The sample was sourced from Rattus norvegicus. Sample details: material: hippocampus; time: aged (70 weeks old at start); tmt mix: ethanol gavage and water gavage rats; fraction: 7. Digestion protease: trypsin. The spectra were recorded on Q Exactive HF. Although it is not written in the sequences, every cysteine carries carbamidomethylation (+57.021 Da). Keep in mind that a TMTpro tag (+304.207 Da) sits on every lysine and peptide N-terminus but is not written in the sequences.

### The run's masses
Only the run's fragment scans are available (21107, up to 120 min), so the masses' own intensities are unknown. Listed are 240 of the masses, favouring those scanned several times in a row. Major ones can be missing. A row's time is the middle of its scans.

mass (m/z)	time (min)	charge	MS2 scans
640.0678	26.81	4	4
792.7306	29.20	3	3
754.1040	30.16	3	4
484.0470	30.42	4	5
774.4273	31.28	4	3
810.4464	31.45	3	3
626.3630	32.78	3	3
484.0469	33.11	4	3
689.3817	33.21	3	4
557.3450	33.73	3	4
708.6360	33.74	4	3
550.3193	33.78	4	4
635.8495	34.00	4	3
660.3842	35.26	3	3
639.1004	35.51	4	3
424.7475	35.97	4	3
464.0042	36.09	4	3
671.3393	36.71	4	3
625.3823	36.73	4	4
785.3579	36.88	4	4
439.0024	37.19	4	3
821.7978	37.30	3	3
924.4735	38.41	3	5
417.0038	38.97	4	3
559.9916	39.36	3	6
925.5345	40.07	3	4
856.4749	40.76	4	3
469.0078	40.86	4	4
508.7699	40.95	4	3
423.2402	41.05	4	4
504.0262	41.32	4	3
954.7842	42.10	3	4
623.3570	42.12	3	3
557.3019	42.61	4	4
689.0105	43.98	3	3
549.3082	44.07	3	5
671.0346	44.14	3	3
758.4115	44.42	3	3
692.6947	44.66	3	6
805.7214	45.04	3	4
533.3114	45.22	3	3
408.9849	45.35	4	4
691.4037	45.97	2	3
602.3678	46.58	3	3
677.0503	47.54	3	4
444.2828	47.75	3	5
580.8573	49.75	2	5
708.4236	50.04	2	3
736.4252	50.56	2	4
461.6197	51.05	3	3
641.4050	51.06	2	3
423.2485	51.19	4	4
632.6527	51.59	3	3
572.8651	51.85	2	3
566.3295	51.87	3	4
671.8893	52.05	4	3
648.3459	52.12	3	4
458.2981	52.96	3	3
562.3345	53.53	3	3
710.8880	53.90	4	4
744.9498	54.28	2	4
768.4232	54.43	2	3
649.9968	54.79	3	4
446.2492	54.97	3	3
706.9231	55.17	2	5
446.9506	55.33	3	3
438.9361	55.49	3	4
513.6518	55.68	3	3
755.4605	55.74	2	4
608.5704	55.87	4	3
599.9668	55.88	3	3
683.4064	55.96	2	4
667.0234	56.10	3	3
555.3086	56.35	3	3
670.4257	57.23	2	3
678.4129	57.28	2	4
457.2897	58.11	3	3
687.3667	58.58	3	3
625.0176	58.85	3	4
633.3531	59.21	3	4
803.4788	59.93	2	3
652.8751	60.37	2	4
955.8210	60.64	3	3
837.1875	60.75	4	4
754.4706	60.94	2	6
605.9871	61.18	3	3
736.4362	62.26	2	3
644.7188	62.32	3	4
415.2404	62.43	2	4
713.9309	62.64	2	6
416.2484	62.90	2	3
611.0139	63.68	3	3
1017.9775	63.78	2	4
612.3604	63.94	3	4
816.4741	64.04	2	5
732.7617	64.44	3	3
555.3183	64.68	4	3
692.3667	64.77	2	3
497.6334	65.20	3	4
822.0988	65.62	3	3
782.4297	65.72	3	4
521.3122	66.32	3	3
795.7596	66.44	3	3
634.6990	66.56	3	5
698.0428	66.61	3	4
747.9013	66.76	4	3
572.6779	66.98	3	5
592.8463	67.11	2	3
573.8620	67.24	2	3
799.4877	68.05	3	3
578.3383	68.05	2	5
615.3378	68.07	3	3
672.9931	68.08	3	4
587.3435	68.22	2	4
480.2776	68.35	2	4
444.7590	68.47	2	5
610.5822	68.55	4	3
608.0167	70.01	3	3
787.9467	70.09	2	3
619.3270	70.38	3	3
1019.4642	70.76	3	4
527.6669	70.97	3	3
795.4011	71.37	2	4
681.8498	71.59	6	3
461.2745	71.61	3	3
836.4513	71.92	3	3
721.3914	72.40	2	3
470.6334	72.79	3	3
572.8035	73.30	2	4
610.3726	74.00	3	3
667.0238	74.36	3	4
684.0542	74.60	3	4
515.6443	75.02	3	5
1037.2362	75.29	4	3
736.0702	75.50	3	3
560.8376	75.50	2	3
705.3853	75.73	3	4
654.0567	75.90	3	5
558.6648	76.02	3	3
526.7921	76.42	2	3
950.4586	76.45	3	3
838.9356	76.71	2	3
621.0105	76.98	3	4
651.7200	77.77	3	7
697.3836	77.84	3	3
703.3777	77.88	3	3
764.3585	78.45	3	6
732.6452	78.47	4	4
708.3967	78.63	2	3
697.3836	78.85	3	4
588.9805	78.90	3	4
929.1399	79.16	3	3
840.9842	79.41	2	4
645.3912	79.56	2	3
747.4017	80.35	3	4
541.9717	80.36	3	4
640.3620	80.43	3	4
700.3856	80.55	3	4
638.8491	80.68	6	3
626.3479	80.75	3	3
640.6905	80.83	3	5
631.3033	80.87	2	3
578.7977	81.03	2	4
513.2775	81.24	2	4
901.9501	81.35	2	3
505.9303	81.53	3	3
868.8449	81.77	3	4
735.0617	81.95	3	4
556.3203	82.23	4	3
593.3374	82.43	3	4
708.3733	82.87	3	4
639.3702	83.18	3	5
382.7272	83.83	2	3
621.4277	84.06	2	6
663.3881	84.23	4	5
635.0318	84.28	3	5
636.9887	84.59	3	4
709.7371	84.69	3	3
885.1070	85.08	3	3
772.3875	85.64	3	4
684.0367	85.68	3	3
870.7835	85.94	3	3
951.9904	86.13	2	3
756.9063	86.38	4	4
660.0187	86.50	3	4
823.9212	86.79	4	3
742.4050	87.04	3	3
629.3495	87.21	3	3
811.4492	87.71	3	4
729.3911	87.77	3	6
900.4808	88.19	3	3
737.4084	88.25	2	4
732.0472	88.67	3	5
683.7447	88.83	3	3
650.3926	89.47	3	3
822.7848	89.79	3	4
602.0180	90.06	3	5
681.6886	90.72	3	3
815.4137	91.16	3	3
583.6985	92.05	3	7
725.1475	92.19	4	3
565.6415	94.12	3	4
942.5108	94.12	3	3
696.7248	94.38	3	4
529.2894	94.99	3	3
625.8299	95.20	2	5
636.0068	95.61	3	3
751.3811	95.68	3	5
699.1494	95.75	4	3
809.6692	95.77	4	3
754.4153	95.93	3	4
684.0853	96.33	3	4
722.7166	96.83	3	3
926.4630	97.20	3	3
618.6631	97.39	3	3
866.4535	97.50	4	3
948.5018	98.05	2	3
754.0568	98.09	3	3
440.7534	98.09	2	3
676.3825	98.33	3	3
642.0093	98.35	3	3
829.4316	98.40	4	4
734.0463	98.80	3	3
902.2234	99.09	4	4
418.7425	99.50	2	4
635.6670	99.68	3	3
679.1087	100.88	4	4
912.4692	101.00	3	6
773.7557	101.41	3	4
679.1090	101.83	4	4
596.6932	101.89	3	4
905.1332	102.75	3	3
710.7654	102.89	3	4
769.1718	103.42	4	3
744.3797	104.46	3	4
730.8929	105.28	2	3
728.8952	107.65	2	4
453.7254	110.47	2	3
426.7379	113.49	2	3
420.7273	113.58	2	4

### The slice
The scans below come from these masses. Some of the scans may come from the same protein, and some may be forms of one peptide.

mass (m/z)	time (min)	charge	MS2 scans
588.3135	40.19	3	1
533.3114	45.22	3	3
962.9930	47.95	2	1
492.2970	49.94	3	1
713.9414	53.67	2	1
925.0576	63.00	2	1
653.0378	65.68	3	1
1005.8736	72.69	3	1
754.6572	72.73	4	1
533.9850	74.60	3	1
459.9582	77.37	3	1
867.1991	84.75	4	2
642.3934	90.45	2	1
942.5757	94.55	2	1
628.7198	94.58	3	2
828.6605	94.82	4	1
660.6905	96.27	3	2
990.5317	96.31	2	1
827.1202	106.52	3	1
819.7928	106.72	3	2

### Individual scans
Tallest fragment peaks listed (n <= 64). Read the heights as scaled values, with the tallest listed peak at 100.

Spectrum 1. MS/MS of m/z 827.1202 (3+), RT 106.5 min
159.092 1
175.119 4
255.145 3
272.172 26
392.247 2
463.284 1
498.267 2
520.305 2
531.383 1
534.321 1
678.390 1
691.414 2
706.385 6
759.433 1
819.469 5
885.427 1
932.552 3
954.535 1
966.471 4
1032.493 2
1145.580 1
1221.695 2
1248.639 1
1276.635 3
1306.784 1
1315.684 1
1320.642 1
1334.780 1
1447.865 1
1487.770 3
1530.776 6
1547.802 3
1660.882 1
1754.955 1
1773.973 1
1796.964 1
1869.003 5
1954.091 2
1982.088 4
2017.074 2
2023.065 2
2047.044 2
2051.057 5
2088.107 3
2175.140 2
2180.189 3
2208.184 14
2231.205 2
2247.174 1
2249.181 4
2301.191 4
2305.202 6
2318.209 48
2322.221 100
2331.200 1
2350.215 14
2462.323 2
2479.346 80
Identified fragments: none
Sequence: unidentified

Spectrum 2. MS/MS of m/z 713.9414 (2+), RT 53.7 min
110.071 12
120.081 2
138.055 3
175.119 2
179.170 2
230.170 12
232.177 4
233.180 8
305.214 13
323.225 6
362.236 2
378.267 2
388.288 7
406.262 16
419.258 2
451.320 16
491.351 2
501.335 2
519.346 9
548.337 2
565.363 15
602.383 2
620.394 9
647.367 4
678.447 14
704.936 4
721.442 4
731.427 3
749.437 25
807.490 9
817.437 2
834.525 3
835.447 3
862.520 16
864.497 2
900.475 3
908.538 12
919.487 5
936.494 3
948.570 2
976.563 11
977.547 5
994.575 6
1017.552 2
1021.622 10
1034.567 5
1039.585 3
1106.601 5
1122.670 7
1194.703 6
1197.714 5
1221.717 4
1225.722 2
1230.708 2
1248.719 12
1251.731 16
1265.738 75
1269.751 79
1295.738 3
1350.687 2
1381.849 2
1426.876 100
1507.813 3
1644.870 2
Identified fragments: {"305.214": "cleaved tag", "378.267": "a1", "406.262": "b1", "451.320": "y1", "491.351": "a2", "501.335": "b2-H2O", "519.346": "b2", "548.337": "y2-NH3", "565.363": "y2", "602.383": "b3-H2O", "620.394": "b3", "678.447": "y3", "704.936": "parent-H2O²⁺", "721.442": "a4", "731.427": "b4-H2O", "749.437": "b4", "807.490": "y4", "834.525": "a5", "862.520": "b5", "908.538": "y5", "948.570": "a6", "976.563": "b6", "1021.622": "y6", "1426.876": "parent"}
Sequence: TLTELNK, firm, 99%
From: Synaptosomal-associated protein 23 (Snap23, O70377)

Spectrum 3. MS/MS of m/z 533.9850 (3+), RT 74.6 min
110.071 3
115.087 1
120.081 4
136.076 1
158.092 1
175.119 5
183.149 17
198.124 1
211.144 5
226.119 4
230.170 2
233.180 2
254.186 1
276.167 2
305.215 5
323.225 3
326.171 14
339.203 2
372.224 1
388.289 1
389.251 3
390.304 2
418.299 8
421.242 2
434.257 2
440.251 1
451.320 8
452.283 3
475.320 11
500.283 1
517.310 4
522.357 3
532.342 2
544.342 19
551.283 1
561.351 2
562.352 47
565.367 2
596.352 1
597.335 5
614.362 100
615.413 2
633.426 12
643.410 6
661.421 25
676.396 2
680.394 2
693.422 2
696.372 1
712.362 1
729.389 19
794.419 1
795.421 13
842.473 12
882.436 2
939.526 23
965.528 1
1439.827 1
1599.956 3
Identified fragments: {"158.092": "y1-NH3", "175.119": "y1", "183.149": "PL-CO internal", "198.124": "PQ-CO internal", "211.144": "PL internal", "226.119": "PQ internal", "276.167": "y2", "305.215": "cleaved tag", "326.171": "PLD internal", "339.203": "PQL internal", "372.224": "y3-NH3", "389.251": "y3", "390.304": "a1", "418.299": "b1", "440.251": "PQLT internal", "475.320": "b2", "500.283": "y4-NH3", "517.310": "y4", "544.342": "b3-H2O", "551.283": "PLDPQ internal", "562.352": "b3", "596.352": "y5-H2O", "597.335": "y5-NH3", "614.362": "y5", "633.426": "a4", "643.410": "b4-H2O", "661.421": "b4", "712.362": "y6-NH3", "729.389": "y6", "842.473": "y7", "939.526": "y8"}
Sequence: LGSVPLDPQLTR, firm, 99%
From: Cytosolic Fe-S cluster assembly factor NUBP2 (Nubp2, Q68FS1)

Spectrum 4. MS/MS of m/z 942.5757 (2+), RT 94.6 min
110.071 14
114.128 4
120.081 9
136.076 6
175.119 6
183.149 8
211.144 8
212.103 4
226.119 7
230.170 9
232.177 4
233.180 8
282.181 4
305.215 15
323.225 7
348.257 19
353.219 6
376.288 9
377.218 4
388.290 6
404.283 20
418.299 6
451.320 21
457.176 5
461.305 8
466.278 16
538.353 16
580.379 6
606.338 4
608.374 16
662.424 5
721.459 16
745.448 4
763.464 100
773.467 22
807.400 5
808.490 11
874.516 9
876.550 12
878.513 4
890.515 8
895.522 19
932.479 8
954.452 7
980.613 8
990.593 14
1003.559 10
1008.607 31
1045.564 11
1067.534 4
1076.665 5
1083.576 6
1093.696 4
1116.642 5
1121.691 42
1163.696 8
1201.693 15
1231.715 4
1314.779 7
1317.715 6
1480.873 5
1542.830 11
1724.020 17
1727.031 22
Identified fragments: {"120.081": "imm(F)", "183.149": "LP-CO internal", "211.144": "LP internal", "226.119": "PQ internal", "305.215": "cleaved tag", "376.288": "a1", "404.283": "b1", "451.320": "y1", "461.305": "b2", "538.353": "y2", "580.379": "a3", "608.374": "b3", "721.459": "b4", "745.448": "y4-H2O", "763.464": "y4", "808.490": "b5", "876.550": "y5", "895.522": "b6", "980.613": "a7", "990.593": "b7-H2O", "1008.607": "b7", "1076.665": "y7", "1093.696": "a8", "1121.691": "b8", "1163.696": "y8", "1480.873": "y11"}
Sequence: VGFLSSLLPQSK, firm, 99%
From: WD repeat-containing protein 91 (Wdr91, B2RYI0)

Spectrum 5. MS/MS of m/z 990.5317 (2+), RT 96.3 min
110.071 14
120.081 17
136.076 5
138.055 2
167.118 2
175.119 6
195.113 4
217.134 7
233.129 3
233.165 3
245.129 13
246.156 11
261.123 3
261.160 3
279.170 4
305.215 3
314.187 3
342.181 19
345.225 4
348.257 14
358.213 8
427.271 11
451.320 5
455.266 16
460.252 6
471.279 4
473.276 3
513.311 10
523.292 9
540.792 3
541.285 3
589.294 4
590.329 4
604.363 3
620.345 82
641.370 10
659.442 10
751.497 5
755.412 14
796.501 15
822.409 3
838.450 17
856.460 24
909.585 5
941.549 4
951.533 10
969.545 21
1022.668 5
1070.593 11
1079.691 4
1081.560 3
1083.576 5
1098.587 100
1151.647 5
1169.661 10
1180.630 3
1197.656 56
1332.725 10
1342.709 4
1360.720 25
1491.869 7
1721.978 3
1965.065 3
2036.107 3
Identified fragments: {"110.071": "imm(H)", "120.081": "imm(F)", "136.076": "imm(Y)", "167.118": "PP-CO internal", "195.113": "PP internal", "217.134": "PF-CO internal", "233.129": "YP-CO internal", "245.129": "PF internal", "261.123": "YP internal", "261.160": "y2-H2O", "279.170": "y2", "305.215": "cleaved tag", "342.181": "PPF internal", "348.257": "a1", "358.213": "PFL internal", "455.266": "PPFL internal", "513.311": "b2", "523.292": "y4", "540.792": "b7-H2O²⁺", "541.285": "b7-NH3²⁺", "590.329": "b8-H2O²⁺", "620.345": "y5", "641.370": "b3", "755.412": "b4", "838.450": "b5-H2O", "856.460": "b5", "941.549": "a6", "951.533": "b6-H2O", "969.545": "b6", "1070.593": "a7", "1081.560": "b7-NH3", "1098.587": "b7", "1169.661": "a8", "1180.630": "b8-NH3", "1197.656": "b8", "1332.725": "a9", "1342.709": "b9-H2O", "1360.720": "b9"}
Sequence: AHQNTLEVYPPFLF, firm, 99%
From: Microsomal glutathione S-transferase 3 (Mgst3, D4ADS4)

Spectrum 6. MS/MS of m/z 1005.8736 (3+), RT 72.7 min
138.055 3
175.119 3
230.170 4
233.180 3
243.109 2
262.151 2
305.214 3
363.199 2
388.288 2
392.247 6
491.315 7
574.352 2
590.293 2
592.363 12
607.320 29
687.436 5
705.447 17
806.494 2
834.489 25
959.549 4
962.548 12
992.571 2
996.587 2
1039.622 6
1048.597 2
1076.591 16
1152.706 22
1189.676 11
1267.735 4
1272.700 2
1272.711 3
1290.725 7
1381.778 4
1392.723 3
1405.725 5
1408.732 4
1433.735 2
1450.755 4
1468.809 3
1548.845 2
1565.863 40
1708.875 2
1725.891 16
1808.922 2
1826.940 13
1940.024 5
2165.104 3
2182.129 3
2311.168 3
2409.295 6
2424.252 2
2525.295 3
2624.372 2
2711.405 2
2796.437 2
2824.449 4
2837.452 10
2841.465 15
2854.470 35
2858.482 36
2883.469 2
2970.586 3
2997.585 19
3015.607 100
Identified fragments: {"175.119": "y1", "243.109": "QN internal", "262.151": "y2", "305.214": "cleaved tag", "363.199": "y3", "392.247": "b1", "491.315": "b2", "574.352": "b3-H2O", "590.293": "y5-NH3", "592.363": "b3", "607.320": "y5", "687.436": "b4-H2O", "705.447": "b4", "806.494": "a5", "834.489": "b5", "959.549": "PSNDLK internal", "962.548": "b6", "1039.622": "y6", "1048.597": "a7", "1076.591": "b7", "1152.706": "y7", "1189.676": "b8", "1267.735": "y8", "1272.711": "b9-H2O", "1290.725": "b9", "1381.778": "y9", "1433.735": "b10-NH3", "1450.755": "b10", "1468.809": "y10", "1548.845": "y11-NH3", "1565.863": "y11", "1708.875": "y12-NH3", "1725.891": "y12", "1808.922": "y13-H2O", "1826.940": "y13", "1940.024": "y14", "2165.104": "y16-NH3", "2182.129": "y16", "2311.168": "y17", "2409.295": "b16", "2424.252": "y18", "2525.295": "y19", "2624.372": "y20", "2824.449": "b20-NH3", "3015.607": "parent"}
Sequence: SVTLEQNLTCPSNDLKPFTSR, firm, 99%
From: Long-chain-fatty-acid--CoA ligase ACSBG1 (Acsbg1, Q924N5)

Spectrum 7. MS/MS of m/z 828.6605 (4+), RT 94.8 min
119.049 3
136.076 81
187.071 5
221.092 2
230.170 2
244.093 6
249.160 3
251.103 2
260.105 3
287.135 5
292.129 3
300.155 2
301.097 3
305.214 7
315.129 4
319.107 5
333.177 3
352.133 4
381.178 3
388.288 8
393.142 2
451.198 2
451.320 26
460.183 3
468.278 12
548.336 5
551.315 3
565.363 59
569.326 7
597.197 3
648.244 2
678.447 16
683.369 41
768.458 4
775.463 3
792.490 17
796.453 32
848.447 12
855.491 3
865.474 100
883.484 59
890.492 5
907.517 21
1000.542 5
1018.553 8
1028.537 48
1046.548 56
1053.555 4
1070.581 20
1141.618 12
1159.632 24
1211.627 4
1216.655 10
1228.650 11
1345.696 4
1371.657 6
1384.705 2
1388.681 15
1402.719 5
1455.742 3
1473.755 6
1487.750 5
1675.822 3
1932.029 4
Identified fragments: {"136.076": "imm(Y)", "187.071": "GE internal", "221.092": "YG internal", "244.093": "GEG internal", "251.103": "SY internal", "260.105": "VC internal", "292.129": "GAY internal", "300.155": "IGE internal", "301.097": "CSA-H2O internal", "305.214": "cleaved tag", "315.129": "GEGA internal", "319.107": "CSA internal", "352.133": "YGM internal", "393.142": "YDN internal", "451.198": "YGMV internal", "451.320": "y1", "468.278": "b1", "548.336": "y2-NH3", "551.315": "b2-H2O", "565.363": "y2", "569.326": "b2", "678.447": "y3", "683.369": "b3", "768.458": "a4", "775.463": "y4-NH3", "792.490": "y4", "796.453": "b4", "855.491": "a5", "865.474": "b5-H2O", "883.484": "b5", "890.492": "y5-NH3", "907.517": "y5", "1018.553": "a6", "1028.537": "b6-H2O", "1046.548": "b6", "1053.555": "y6-NH3", "1070.581": "y6", "1141.618": "y7", "1159.632": "b7", "1211.627": "y8-NH3", "1216.655": "b8", "1228.650": "y8", "1345.696": "b9", "1371.657": "y9-NH3", "1384.705": "b10-H2O", "1388.681": "y9", "1402.719": "b10", "1455.742": "b11-H2O", "1473.755": "b11", "1487.750": "y10", "1675.822": "y12"}
Sequence: YTNLSYIGEGAYGMVCSAYDNLNK, firm, 99%
From: Mitogen-activated protein kinase 1 (Mapk1, P63086)

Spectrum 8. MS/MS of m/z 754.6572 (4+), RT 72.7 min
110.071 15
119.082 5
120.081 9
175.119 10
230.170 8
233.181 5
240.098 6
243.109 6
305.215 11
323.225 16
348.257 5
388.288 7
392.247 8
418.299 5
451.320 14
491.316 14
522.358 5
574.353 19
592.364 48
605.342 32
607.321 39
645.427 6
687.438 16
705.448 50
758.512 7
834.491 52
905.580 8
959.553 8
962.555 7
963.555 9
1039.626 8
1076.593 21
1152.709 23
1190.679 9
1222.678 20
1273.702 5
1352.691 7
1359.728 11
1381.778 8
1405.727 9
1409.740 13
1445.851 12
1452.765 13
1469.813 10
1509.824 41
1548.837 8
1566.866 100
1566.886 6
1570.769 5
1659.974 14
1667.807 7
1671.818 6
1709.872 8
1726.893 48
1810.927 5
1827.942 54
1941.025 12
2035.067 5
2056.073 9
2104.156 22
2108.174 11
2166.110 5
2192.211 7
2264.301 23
The same neutral mass as scan 6, in a different charge state and at about the same time. Shared peaks include that scan's b5, b6, b7, y1, y5, y6, y7 and y9.
Identified fragments: {"120.081": "imm(F)", "175.119": "y1", "305.215": "cleaved tag", "392.247": "b1", "491.316": "b2", "574.353": "b3-H2O", "592.364": "b3", "607.321": "y5", "687.438": "b4-H2O", "705.448": "b4", "834.491": "b5", "959.553": "PSNDLK internal", "962.555": "b6", "1039.626": "y6", "1076.593": "b7", "1152.709": "y7", "1273.702": "b9-NH3", "1381.778": "y9", "1548.837": "y11-NH3"}
Sequence: SVTLEQNLTCPSNDLKPFTSR, firm, 99%
From: Long-chain-fatty-acid--CoA ligase ACSBG1 (Acsbg1, Q924N5)

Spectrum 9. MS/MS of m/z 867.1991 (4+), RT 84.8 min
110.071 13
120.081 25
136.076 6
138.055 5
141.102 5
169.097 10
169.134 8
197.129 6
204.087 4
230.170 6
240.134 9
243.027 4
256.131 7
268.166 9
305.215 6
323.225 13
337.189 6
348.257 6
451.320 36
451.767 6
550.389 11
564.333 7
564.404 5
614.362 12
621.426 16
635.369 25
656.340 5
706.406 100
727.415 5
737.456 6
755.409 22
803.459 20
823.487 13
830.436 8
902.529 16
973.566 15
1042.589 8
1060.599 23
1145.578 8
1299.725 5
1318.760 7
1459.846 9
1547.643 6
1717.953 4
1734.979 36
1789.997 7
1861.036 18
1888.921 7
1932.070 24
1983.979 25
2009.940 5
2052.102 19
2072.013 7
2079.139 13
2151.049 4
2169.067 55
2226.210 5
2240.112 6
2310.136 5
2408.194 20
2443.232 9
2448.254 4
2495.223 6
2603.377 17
Identified fragments: none
Sequence: no peptide assigned

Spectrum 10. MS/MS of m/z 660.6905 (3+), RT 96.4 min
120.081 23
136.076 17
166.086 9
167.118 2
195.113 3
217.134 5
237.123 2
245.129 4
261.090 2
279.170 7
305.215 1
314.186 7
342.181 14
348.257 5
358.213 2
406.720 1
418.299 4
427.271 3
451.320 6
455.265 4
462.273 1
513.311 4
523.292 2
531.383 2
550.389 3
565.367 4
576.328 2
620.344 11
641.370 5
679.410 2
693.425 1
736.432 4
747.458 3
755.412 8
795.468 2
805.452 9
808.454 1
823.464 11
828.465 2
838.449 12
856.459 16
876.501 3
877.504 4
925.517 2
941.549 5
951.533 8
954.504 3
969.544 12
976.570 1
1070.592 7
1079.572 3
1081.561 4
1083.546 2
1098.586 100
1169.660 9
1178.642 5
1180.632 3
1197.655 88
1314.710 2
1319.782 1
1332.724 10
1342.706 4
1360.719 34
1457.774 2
Same neutral mass as scan 5, at another charge and at about the same time. Shared peaks include that scan's b5, b6, b7, b8, b9, y2, y4 and y5.
Identified fragments: {"120.081": "imm(F)", "136.076": "imm(Y)", "166.086": "y1", "167.118": "PP-CO internal", "195.113": "PP internal", "217.134": "PF-CO internal", "245.129": "PF internal", "279.170": "y2", "305.215": "cleaved tag", "342.181": "PPF internal", "348.257": "a1", "358.213": "PFL internal", "455.265": "PPFL internal", "513.311": "b2", "523.292": "y4", "620.344": "y5", "641.370": "b3", "755.412": "b4", "828.465": "a5", "838.449": "b5-H2O", "856.459": "b5", "941.549": "a6", "951.533": "b6-H2O", "969.544": "b6", "1070.592": "a7", "1081.561": "b7-NH3", "1098.586": "b7", "1169.660": "a8", "1180.632": "b8-NH3", "1197.655": "b8", "1332.724": "a9", "1342.706": "b9-H2O", "1360.719": "b9", "1457.774": "b10"}
Sequence: AHQNTLEVYPPFLF, firm, 99%
From: Microsomal glutathione S-transferase 3 (Mgst3, D4ADS4)

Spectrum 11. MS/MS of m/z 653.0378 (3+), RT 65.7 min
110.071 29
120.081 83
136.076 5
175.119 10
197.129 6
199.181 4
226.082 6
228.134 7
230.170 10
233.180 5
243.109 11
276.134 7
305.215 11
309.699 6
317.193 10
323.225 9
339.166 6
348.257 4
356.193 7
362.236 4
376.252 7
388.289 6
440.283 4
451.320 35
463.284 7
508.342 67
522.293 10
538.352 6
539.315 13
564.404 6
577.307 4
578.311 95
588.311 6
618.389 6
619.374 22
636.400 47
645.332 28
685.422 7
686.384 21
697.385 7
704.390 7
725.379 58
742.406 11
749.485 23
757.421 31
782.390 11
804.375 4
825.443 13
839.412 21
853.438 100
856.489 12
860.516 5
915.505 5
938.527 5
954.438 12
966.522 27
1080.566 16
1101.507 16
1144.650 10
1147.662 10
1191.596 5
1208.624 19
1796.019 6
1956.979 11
Identified fragments: {"120.081": "imm(F)", "228.134": "LN internal", "243.109": "NQ internal", "276.134": "FQ internal", "305.215": "cleaved tag", "356.193": "QLN internal", "362.236": "b1", "451.320": "y1", "463.284": "b2", "508.342": "y2", "578.311": "b3", "618.389": "y3-H2O", "619.374": "y3-NH3", "636.400": "y3", "697.385": "a4", "725.379": "b4", "749.485": "y4", "825.443": "a5", "853.438": "b5", "860.516": "y5-NH3", "938.527": "a6", "966.522": "b6", "1080.566": "b7", "1191.596": "b8-NH3", "1208.624": "b8"}
Sequence: GTDFQLNQLQGK, firm, 99%
From: Serotransferrin (Tf, P12346)
Probably mixed in: AYFAVFDGHGGVDAAR, charge 3, m/z 653.00; its peaks: y1 175.119, y3 317.193, b2 539.315, y6 588.311, y7 645.332, b3 686.384, b4 757.421, y8 782.390, y9 839.412, b5 856.489, y10 954.438, y11 1101.507

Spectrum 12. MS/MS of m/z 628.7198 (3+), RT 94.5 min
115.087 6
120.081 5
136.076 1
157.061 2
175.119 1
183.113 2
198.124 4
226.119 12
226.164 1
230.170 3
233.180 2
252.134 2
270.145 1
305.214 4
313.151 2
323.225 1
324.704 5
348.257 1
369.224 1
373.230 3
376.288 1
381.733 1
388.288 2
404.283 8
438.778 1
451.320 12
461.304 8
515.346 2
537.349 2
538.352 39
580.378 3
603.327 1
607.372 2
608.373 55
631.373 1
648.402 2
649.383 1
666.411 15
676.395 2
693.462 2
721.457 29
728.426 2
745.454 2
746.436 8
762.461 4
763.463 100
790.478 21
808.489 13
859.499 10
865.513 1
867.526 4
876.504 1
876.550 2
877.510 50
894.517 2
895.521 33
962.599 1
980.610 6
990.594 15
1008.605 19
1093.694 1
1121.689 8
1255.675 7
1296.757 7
Same neutral mass as scan 4, in a different charge state and at about the same time. Shared peaks include scan 4's b5, b6, b7, b8, y1, y2, y4 and y5.
Identified fragments: {"120.081": "imm(F)", "198.124": "PQ-CO internal", "226.119": "PQ internal", "226.164": "y1²⁺", "305.214": "cleaved tag", "313.151": "PQS internal", "324.704": "y3-H2O²⁺", "373.230": "y4-H2O²⁺", "376.288": "a1", "404.283": "b1", "438.778": "y5²⁺", "451.320": "y1", "461.304": "b2", "538.352": "y2", "580.378": "a3", "608.373": "b3", "648.402": "y3-H2O", "649.383": "y3-NH3", "666.411": "y3", "693.462": "a4", "721.457": "b4", "745.454": "y4-H2O", "746.436": "y4-NH3", "763.463": "y4", "790.478": "b5-H2O", "808.489": "b5", "867.526": "a6", "876.550": "y5", "877.510": "b6-H2O", "895.521": "b6", "980.610": "a7", "990.594": "b7-H2O", "1008.605": "b7", "1093.694": "a8", "1121.689": "b8"}
Sequence: VGFLSSLLPQSK, firm, 99%
From: WD repeat-containing protein 91 (Wdr91, B2RYI0)

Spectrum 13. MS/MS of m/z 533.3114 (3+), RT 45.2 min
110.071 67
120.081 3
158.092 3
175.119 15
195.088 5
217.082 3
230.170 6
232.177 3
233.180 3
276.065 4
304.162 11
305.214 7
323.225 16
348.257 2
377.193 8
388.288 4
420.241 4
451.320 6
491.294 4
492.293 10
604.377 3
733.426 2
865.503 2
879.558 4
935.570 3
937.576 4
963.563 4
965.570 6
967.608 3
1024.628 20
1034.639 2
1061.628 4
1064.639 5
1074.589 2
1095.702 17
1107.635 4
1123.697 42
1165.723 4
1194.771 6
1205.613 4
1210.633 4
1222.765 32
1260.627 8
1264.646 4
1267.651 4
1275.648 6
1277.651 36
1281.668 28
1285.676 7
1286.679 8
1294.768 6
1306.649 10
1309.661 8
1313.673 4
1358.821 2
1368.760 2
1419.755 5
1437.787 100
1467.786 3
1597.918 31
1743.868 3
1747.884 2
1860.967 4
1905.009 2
Identified fragments: {"158.092": "y1-NH3", "175.119": "y1", "304.162": "y2", "305.214": "cleaved tag", "491.294": "b1", "604.377": "b2", "733.426": "b3", "865.503": "y4", "1107.635": "y6", "1165.723": "b4", "1294.768": "b5", "1597.918": "parent"}
Sequence: WLEKEER, good, 90%
From: Focal adhesion kinase 1 (Ptk2, O35346)

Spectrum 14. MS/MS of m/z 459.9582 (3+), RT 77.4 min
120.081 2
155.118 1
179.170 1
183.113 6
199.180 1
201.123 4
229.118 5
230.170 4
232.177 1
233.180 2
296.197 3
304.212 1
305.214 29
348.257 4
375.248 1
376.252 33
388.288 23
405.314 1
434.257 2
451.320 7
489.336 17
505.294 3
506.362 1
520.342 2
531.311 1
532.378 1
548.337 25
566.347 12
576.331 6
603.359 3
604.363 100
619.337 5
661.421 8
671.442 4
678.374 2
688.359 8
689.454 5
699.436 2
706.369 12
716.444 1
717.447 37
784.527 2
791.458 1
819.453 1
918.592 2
Identified fragments: {"201.123": "LD-CO internal", "229.118": "LD internal", "305.214": "cleaved tag", "348.257": "a1", "376.252": "b1", "451.320": "y1", "489.336": "b2", "531.311": "y2-NH3", "548.337": "y2", "604.363": "b3", "661.421": "y3", "689.454": "a4", "699.436": "b4-H2O", "717.447": "b4"}
Sequence: ALDLLD(-h2o)K, good, 85%
From: Mitogen-activated protein kinase 1 (Mapk1, P63086) (or a close relative)

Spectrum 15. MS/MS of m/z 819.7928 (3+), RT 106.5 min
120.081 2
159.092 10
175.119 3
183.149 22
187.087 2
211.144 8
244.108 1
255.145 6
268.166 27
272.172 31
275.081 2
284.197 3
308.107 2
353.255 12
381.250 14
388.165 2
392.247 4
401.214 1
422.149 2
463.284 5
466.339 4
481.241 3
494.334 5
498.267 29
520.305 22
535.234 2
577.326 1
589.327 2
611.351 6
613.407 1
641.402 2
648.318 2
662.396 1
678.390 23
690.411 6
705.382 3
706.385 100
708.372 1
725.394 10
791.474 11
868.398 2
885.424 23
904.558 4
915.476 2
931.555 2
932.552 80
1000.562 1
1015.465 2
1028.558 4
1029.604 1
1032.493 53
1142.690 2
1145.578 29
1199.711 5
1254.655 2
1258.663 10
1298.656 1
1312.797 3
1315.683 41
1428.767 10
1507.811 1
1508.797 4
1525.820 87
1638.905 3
Identified fragments: {"120.081": "imm(F)", "159.092": "imm(W)", "175.119": "y1", "183.149": "IP-CO internal", "211.144": "IP internal", "244.108": "GW internal", "255.145": "y2-NH3", "268.166": "PIG internal", "272.172": "y2", "275.081": "CN internal", "284.197": "IGL internal", "308.107": "FC internal", "381.250": "IPIG internal", "388.165": "CNL internal", "392.247": "b1", "401.214": "y3", "422.149": "FCN internal", "463.284": "b2", "481.241": "y4-NH3", "494.334": "PIGLL internal", "498.267": "y4", "520.305": "b3", "535.234": "LFCN internal", "611.351": "y5", "641.402": "PIGLLF internal", "678.390": "a4", "706.385": "b4", "708.372": "y6-NH3", "725.394": "y6", "868.398": "y7-NH3", "885.424": "y7", "904.558": "a6", "932.552": "b6", "1015.465": "y8-NH3", "1029.604": "b7", "1032.493": "y8", "1142.690": "b8", "1145.578": "y9", "1199.711": "b9", "1258.663": "y10", "1298.656": "y11-NH3", "1312.797": "b10", "1315.683": "y11", "1428.767": "y12", "1507.811": "y13-H2O", "1508.797": "y13-NH3", "1525.820": "y13", "1638.905": "y14"}
Sequence: SAGWIIPIGLLFCNLPEPR, firm, 99%
From: Serotransferrin (Tf, P12346)

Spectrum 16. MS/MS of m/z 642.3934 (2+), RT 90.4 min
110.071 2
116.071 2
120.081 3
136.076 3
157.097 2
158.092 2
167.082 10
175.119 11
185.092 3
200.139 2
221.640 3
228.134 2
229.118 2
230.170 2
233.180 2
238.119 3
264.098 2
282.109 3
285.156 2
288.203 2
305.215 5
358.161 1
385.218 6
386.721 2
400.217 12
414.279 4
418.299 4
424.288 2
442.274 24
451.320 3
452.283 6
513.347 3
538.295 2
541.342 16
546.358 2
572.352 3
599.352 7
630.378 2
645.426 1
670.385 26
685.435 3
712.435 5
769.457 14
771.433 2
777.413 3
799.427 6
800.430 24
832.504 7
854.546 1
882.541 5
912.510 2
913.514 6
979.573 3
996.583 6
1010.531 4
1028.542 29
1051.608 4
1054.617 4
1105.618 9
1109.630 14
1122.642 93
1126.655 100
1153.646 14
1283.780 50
Identified fragments: {"120.081": "imm(F)", "158.092": "y1-NH3", "175.119": "y1", "288.203": "y2", "305.215": "cleaved tag", "385.218": "y3-NH3", "424.288": "a1", "452.283": "b1", "572.352": "y5", "599.352": "b2", "685.435": "y6", "712.435": "b3", "769.457": "b4", "832.504": "y7", "854.546": "a5", "882.541": "b5", "996.583": "b6", "1283.780": "parent"}
Sequence: FFLGLNIR, good, 90%
From: Long-chain-fatty-acid--CoA ligase ACSBG1 (Acsbg1, Q924N5)

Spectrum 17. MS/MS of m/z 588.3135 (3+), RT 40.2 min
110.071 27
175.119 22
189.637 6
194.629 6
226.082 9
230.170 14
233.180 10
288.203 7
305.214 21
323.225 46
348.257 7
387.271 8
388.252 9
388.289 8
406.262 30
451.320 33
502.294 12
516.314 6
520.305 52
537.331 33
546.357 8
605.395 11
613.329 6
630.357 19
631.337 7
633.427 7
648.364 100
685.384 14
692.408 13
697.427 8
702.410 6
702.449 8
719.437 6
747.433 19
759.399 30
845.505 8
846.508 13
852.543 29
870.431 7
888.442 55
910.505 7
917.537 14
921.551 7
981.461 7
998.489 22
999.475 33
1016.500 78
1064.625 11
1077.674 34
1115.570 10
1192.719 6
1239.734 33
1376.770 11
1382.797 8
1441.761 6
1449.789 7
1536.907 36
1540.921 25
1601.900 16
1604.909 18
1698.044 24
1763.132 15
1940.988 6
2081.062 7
Identified fragments: {"175.119": "y1", "288.203": "y2", "305.214": "cleaved tag", "387.271": "y3", "406.262": "b1", "502.294": "b2-H2O", "516.314": "y4", "520.305": "b2", "613.329": "y5-NH3", "630.357": "y5", "631.337": "b3-NH3", "648.364": "b3", "719.437": "a4", "747.433": "b4", "759.399": "y6", "870.431": "y7-H2O", "888.442": "y7", "998.489": "y8-H2O", "999.475": "y8-NH3", "1016.500": "y8", "1115.570": "y9"}
Sequence: TNQVQEENEVLR, firm, 99%
From: WD repeat-containing protein 91 (Wdr91, B2RYI0)

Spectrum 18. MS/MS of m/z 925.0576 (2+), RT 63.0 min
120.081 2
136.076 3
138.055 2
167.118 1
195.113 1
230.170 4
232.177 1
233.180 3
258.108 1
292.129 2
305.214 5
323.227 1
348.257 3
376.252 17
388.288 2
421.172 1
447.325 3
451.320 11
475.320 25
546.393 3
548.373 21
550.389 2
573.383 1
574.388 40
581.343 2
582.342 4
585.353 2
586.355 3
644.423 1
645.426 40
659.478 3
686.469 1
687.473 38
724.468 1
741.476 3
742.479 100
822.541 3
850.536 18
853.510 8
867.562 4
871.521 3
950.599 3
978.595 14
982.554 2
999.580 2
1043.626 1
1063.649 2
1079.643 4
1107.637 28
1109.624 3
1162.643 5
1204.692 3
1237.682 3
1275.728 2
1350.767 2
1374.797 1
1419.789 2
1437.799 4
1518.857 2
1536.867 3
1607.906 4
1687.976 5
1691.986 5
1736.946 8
Identified fragments: {"136.076": "imm(Y)", "167.118": "PP-CO internal", "195.113": "PP internal", "258.108": "QE internal", "292.129": "YQ internal", "305.214": "cleaved tag", "348.257": "a1", "376.252": "b1", "421.172": "YQE internal", "447.325": "a2", "451.320": "y1", "475.320": "b2", "546.393": "a3", "548.373": "y2", "574.388": "b3", "645.426": "y3", "659.478": "a4", "687.473": "b4", "724.468": "y4-H2O", "742.479": "y4", "822.541": "a5", "850.536": "b5", "853.510": "y5-H2O", "871.521": "y5", "950.599": "a6", "978.595": "b6", "982.554": "y6-NH3", "999.580": "y6", "1079.643": "a7", "1107.637": "b7", "1162.643": "y7", "1204.692": "b8", "1275.728": "y8", "1374.797": "y9"}
Sequence: AVVIYQEPPPK, firm, 99%
From: Long-chain-fatty-acid--CoA ligase ACSBG1 (Acsbg1, Q924N5)

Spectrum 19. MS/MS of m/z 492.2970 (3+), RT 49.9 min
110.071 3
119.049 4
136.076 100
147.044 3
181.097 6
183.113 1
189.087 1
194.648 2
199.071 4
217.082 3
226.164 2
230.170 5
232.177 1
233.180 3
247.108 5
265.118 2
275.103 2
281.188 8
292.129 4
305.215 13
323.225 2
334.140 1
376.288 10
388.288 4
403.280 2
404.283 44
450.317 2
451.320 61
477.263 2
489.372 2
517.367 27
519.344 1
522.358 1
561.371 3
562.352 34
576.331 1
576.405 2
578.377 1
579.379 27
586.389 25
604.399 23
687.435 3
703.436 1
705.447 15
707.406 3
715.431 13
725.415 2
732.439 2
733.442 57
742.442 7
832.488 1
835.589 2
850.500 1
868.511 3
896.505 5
Identified fragments: {"136.076": "imm(Y)", "189.087": "SE-CO internal", "199.071": "SE-H2O internal", "217.082": "SE internal", "226.164": "y1²⁺", "292.129": "YQ internal", "305.215": "cleaved tag", "376.288": "a1", "404.283": "b1", "451.320": "y1", "489.372": "a2", "517.367": "b2", "561.371": "y2-H2O", "562.352": "y2-NH3", "576.405": "a3", "579.379": "y2", "586.389": "b3-H2O", "604.399": "b3", "705.447": "a4", "715.431": "b4-H2O", "725.415": "y3-NH3", "733.442": "b4", "742.442": "y3", "868.511": "a5", "896.505": "b5"}
Sequence: VISEYQK, firm, 99%
From: N-acetylneuraminate-9-phosphate synthase (Nans, A0A8I6GKW3)

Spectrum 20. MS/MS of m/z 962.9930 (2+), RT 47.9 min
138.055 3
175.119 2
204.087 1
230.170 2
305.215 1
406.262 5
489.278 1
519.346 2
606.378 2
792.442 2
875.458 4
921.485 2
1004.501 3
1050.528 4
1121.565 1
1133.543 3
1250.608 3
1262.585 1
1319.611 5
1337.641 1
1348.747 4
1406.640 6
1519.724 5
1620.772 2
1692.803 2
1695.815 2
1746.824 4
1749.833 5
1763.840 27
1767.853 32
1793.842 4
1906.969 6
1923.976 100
Identified fragments: {"175.119": "y1", "305.215": "cleaved tag", "406.262": "b1", "489.278": "y5", "519.346": "b2", "606.378": "b3", "792.442": "b5", "875.458": "y9", "921.485": "b6", "1004.501": "y10", "1050.528": "b7", "1121.565": "b8", "1133.543": "y11", "1250.608": "b9", "1262.585": "y12", "1319.611": "y13", "1337.641": "b10", "1406.640": "y14", "1519.724": "y15"}
Sequence: TLSGEEEAESVGVASR, firm, 99%
From: BLOC-1-related complex subunit 6 (Borcs6, Q66H43)

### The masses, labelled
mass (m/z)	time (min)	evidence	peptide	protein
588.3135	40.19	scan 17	TNQVQEENEVLR	Wdr91
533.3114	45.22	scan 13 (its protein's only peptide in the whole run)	WLEKEER	Ptk2 (rests on one peptide)
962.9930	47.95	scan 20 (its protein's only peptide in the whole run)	TLSGEEEAESVGVASR	Borcs6 (rests on one peptide)
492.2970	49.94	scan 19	VISEYQK	Nans
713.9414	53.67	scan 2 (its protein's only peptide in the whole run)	TLTELNK	Snap23 (rests on one peptide)
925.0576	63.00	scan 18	AVVIYQEPPPK	Acsbg1
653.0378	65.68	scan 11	GTDFQLNQLQGK	Tf
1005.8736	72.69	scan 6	SVTLEQNLTCPSNDLKPFTSR	Acsbg1
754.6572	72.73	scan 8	SVTLEQNLTCPSNDLKPFTSR	Acsbg1
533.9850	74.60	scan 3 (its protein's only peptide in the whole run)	LGSVPLDPQLTR	Nubp2 (rests on one peptide)
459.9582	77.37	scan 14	ALDLLD(-h2o)K	Mapk1 (or a close relative)
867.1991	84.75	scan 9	unlabelled	-
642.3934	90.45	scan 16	FFLGLNIR	Acsbg1
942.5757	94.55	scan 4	VGFLSSLLPQSK	Wdr91
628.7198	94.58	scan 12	VGFLSSLLPQSK	Wdr91
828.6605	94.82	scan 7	YTNLSYIGEGAYGMVCSAYDNLNK	Mapk1
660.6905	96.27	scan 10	AHQNTLEVYPPFLF	Mgst3
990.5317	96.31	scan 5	AHQNTLEVYPPFLF	Mgst3
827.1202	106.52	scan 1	unlabelled	-
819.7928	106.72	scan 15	SAGWIIPIGLLFCNLPEPR	Tf

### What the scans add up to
- Scans 4, 12 and 17: 2 peptides of WD repeat-containing protein 91 (Wdr91, B2RYI0). These scans cover residues 185-196 and 259-270 of its 747 residues.
- Scans 6, 8, 16 and 18: 3 peptides of Long-chain-fatty-acid--CoA ligase ACSBG1 (Acsbg1, Q924N5). These scans cover residues 228-238, 403-423 and 459-466 of its 721 residues.
- Scans 7 and 14: 2 peptides of Mitogen-activated protein kinase 1 (Mapk1, P63086). These scans cover residues 23-46 and 284-290 of its 358 residues. 1 of the peptides could also come from a close relative.
- Scans 11 and 15: 2 peptides of Serotransferrin (Tf, P12346). These scans cover residues 123-134 and 144-162 of its 698 residues.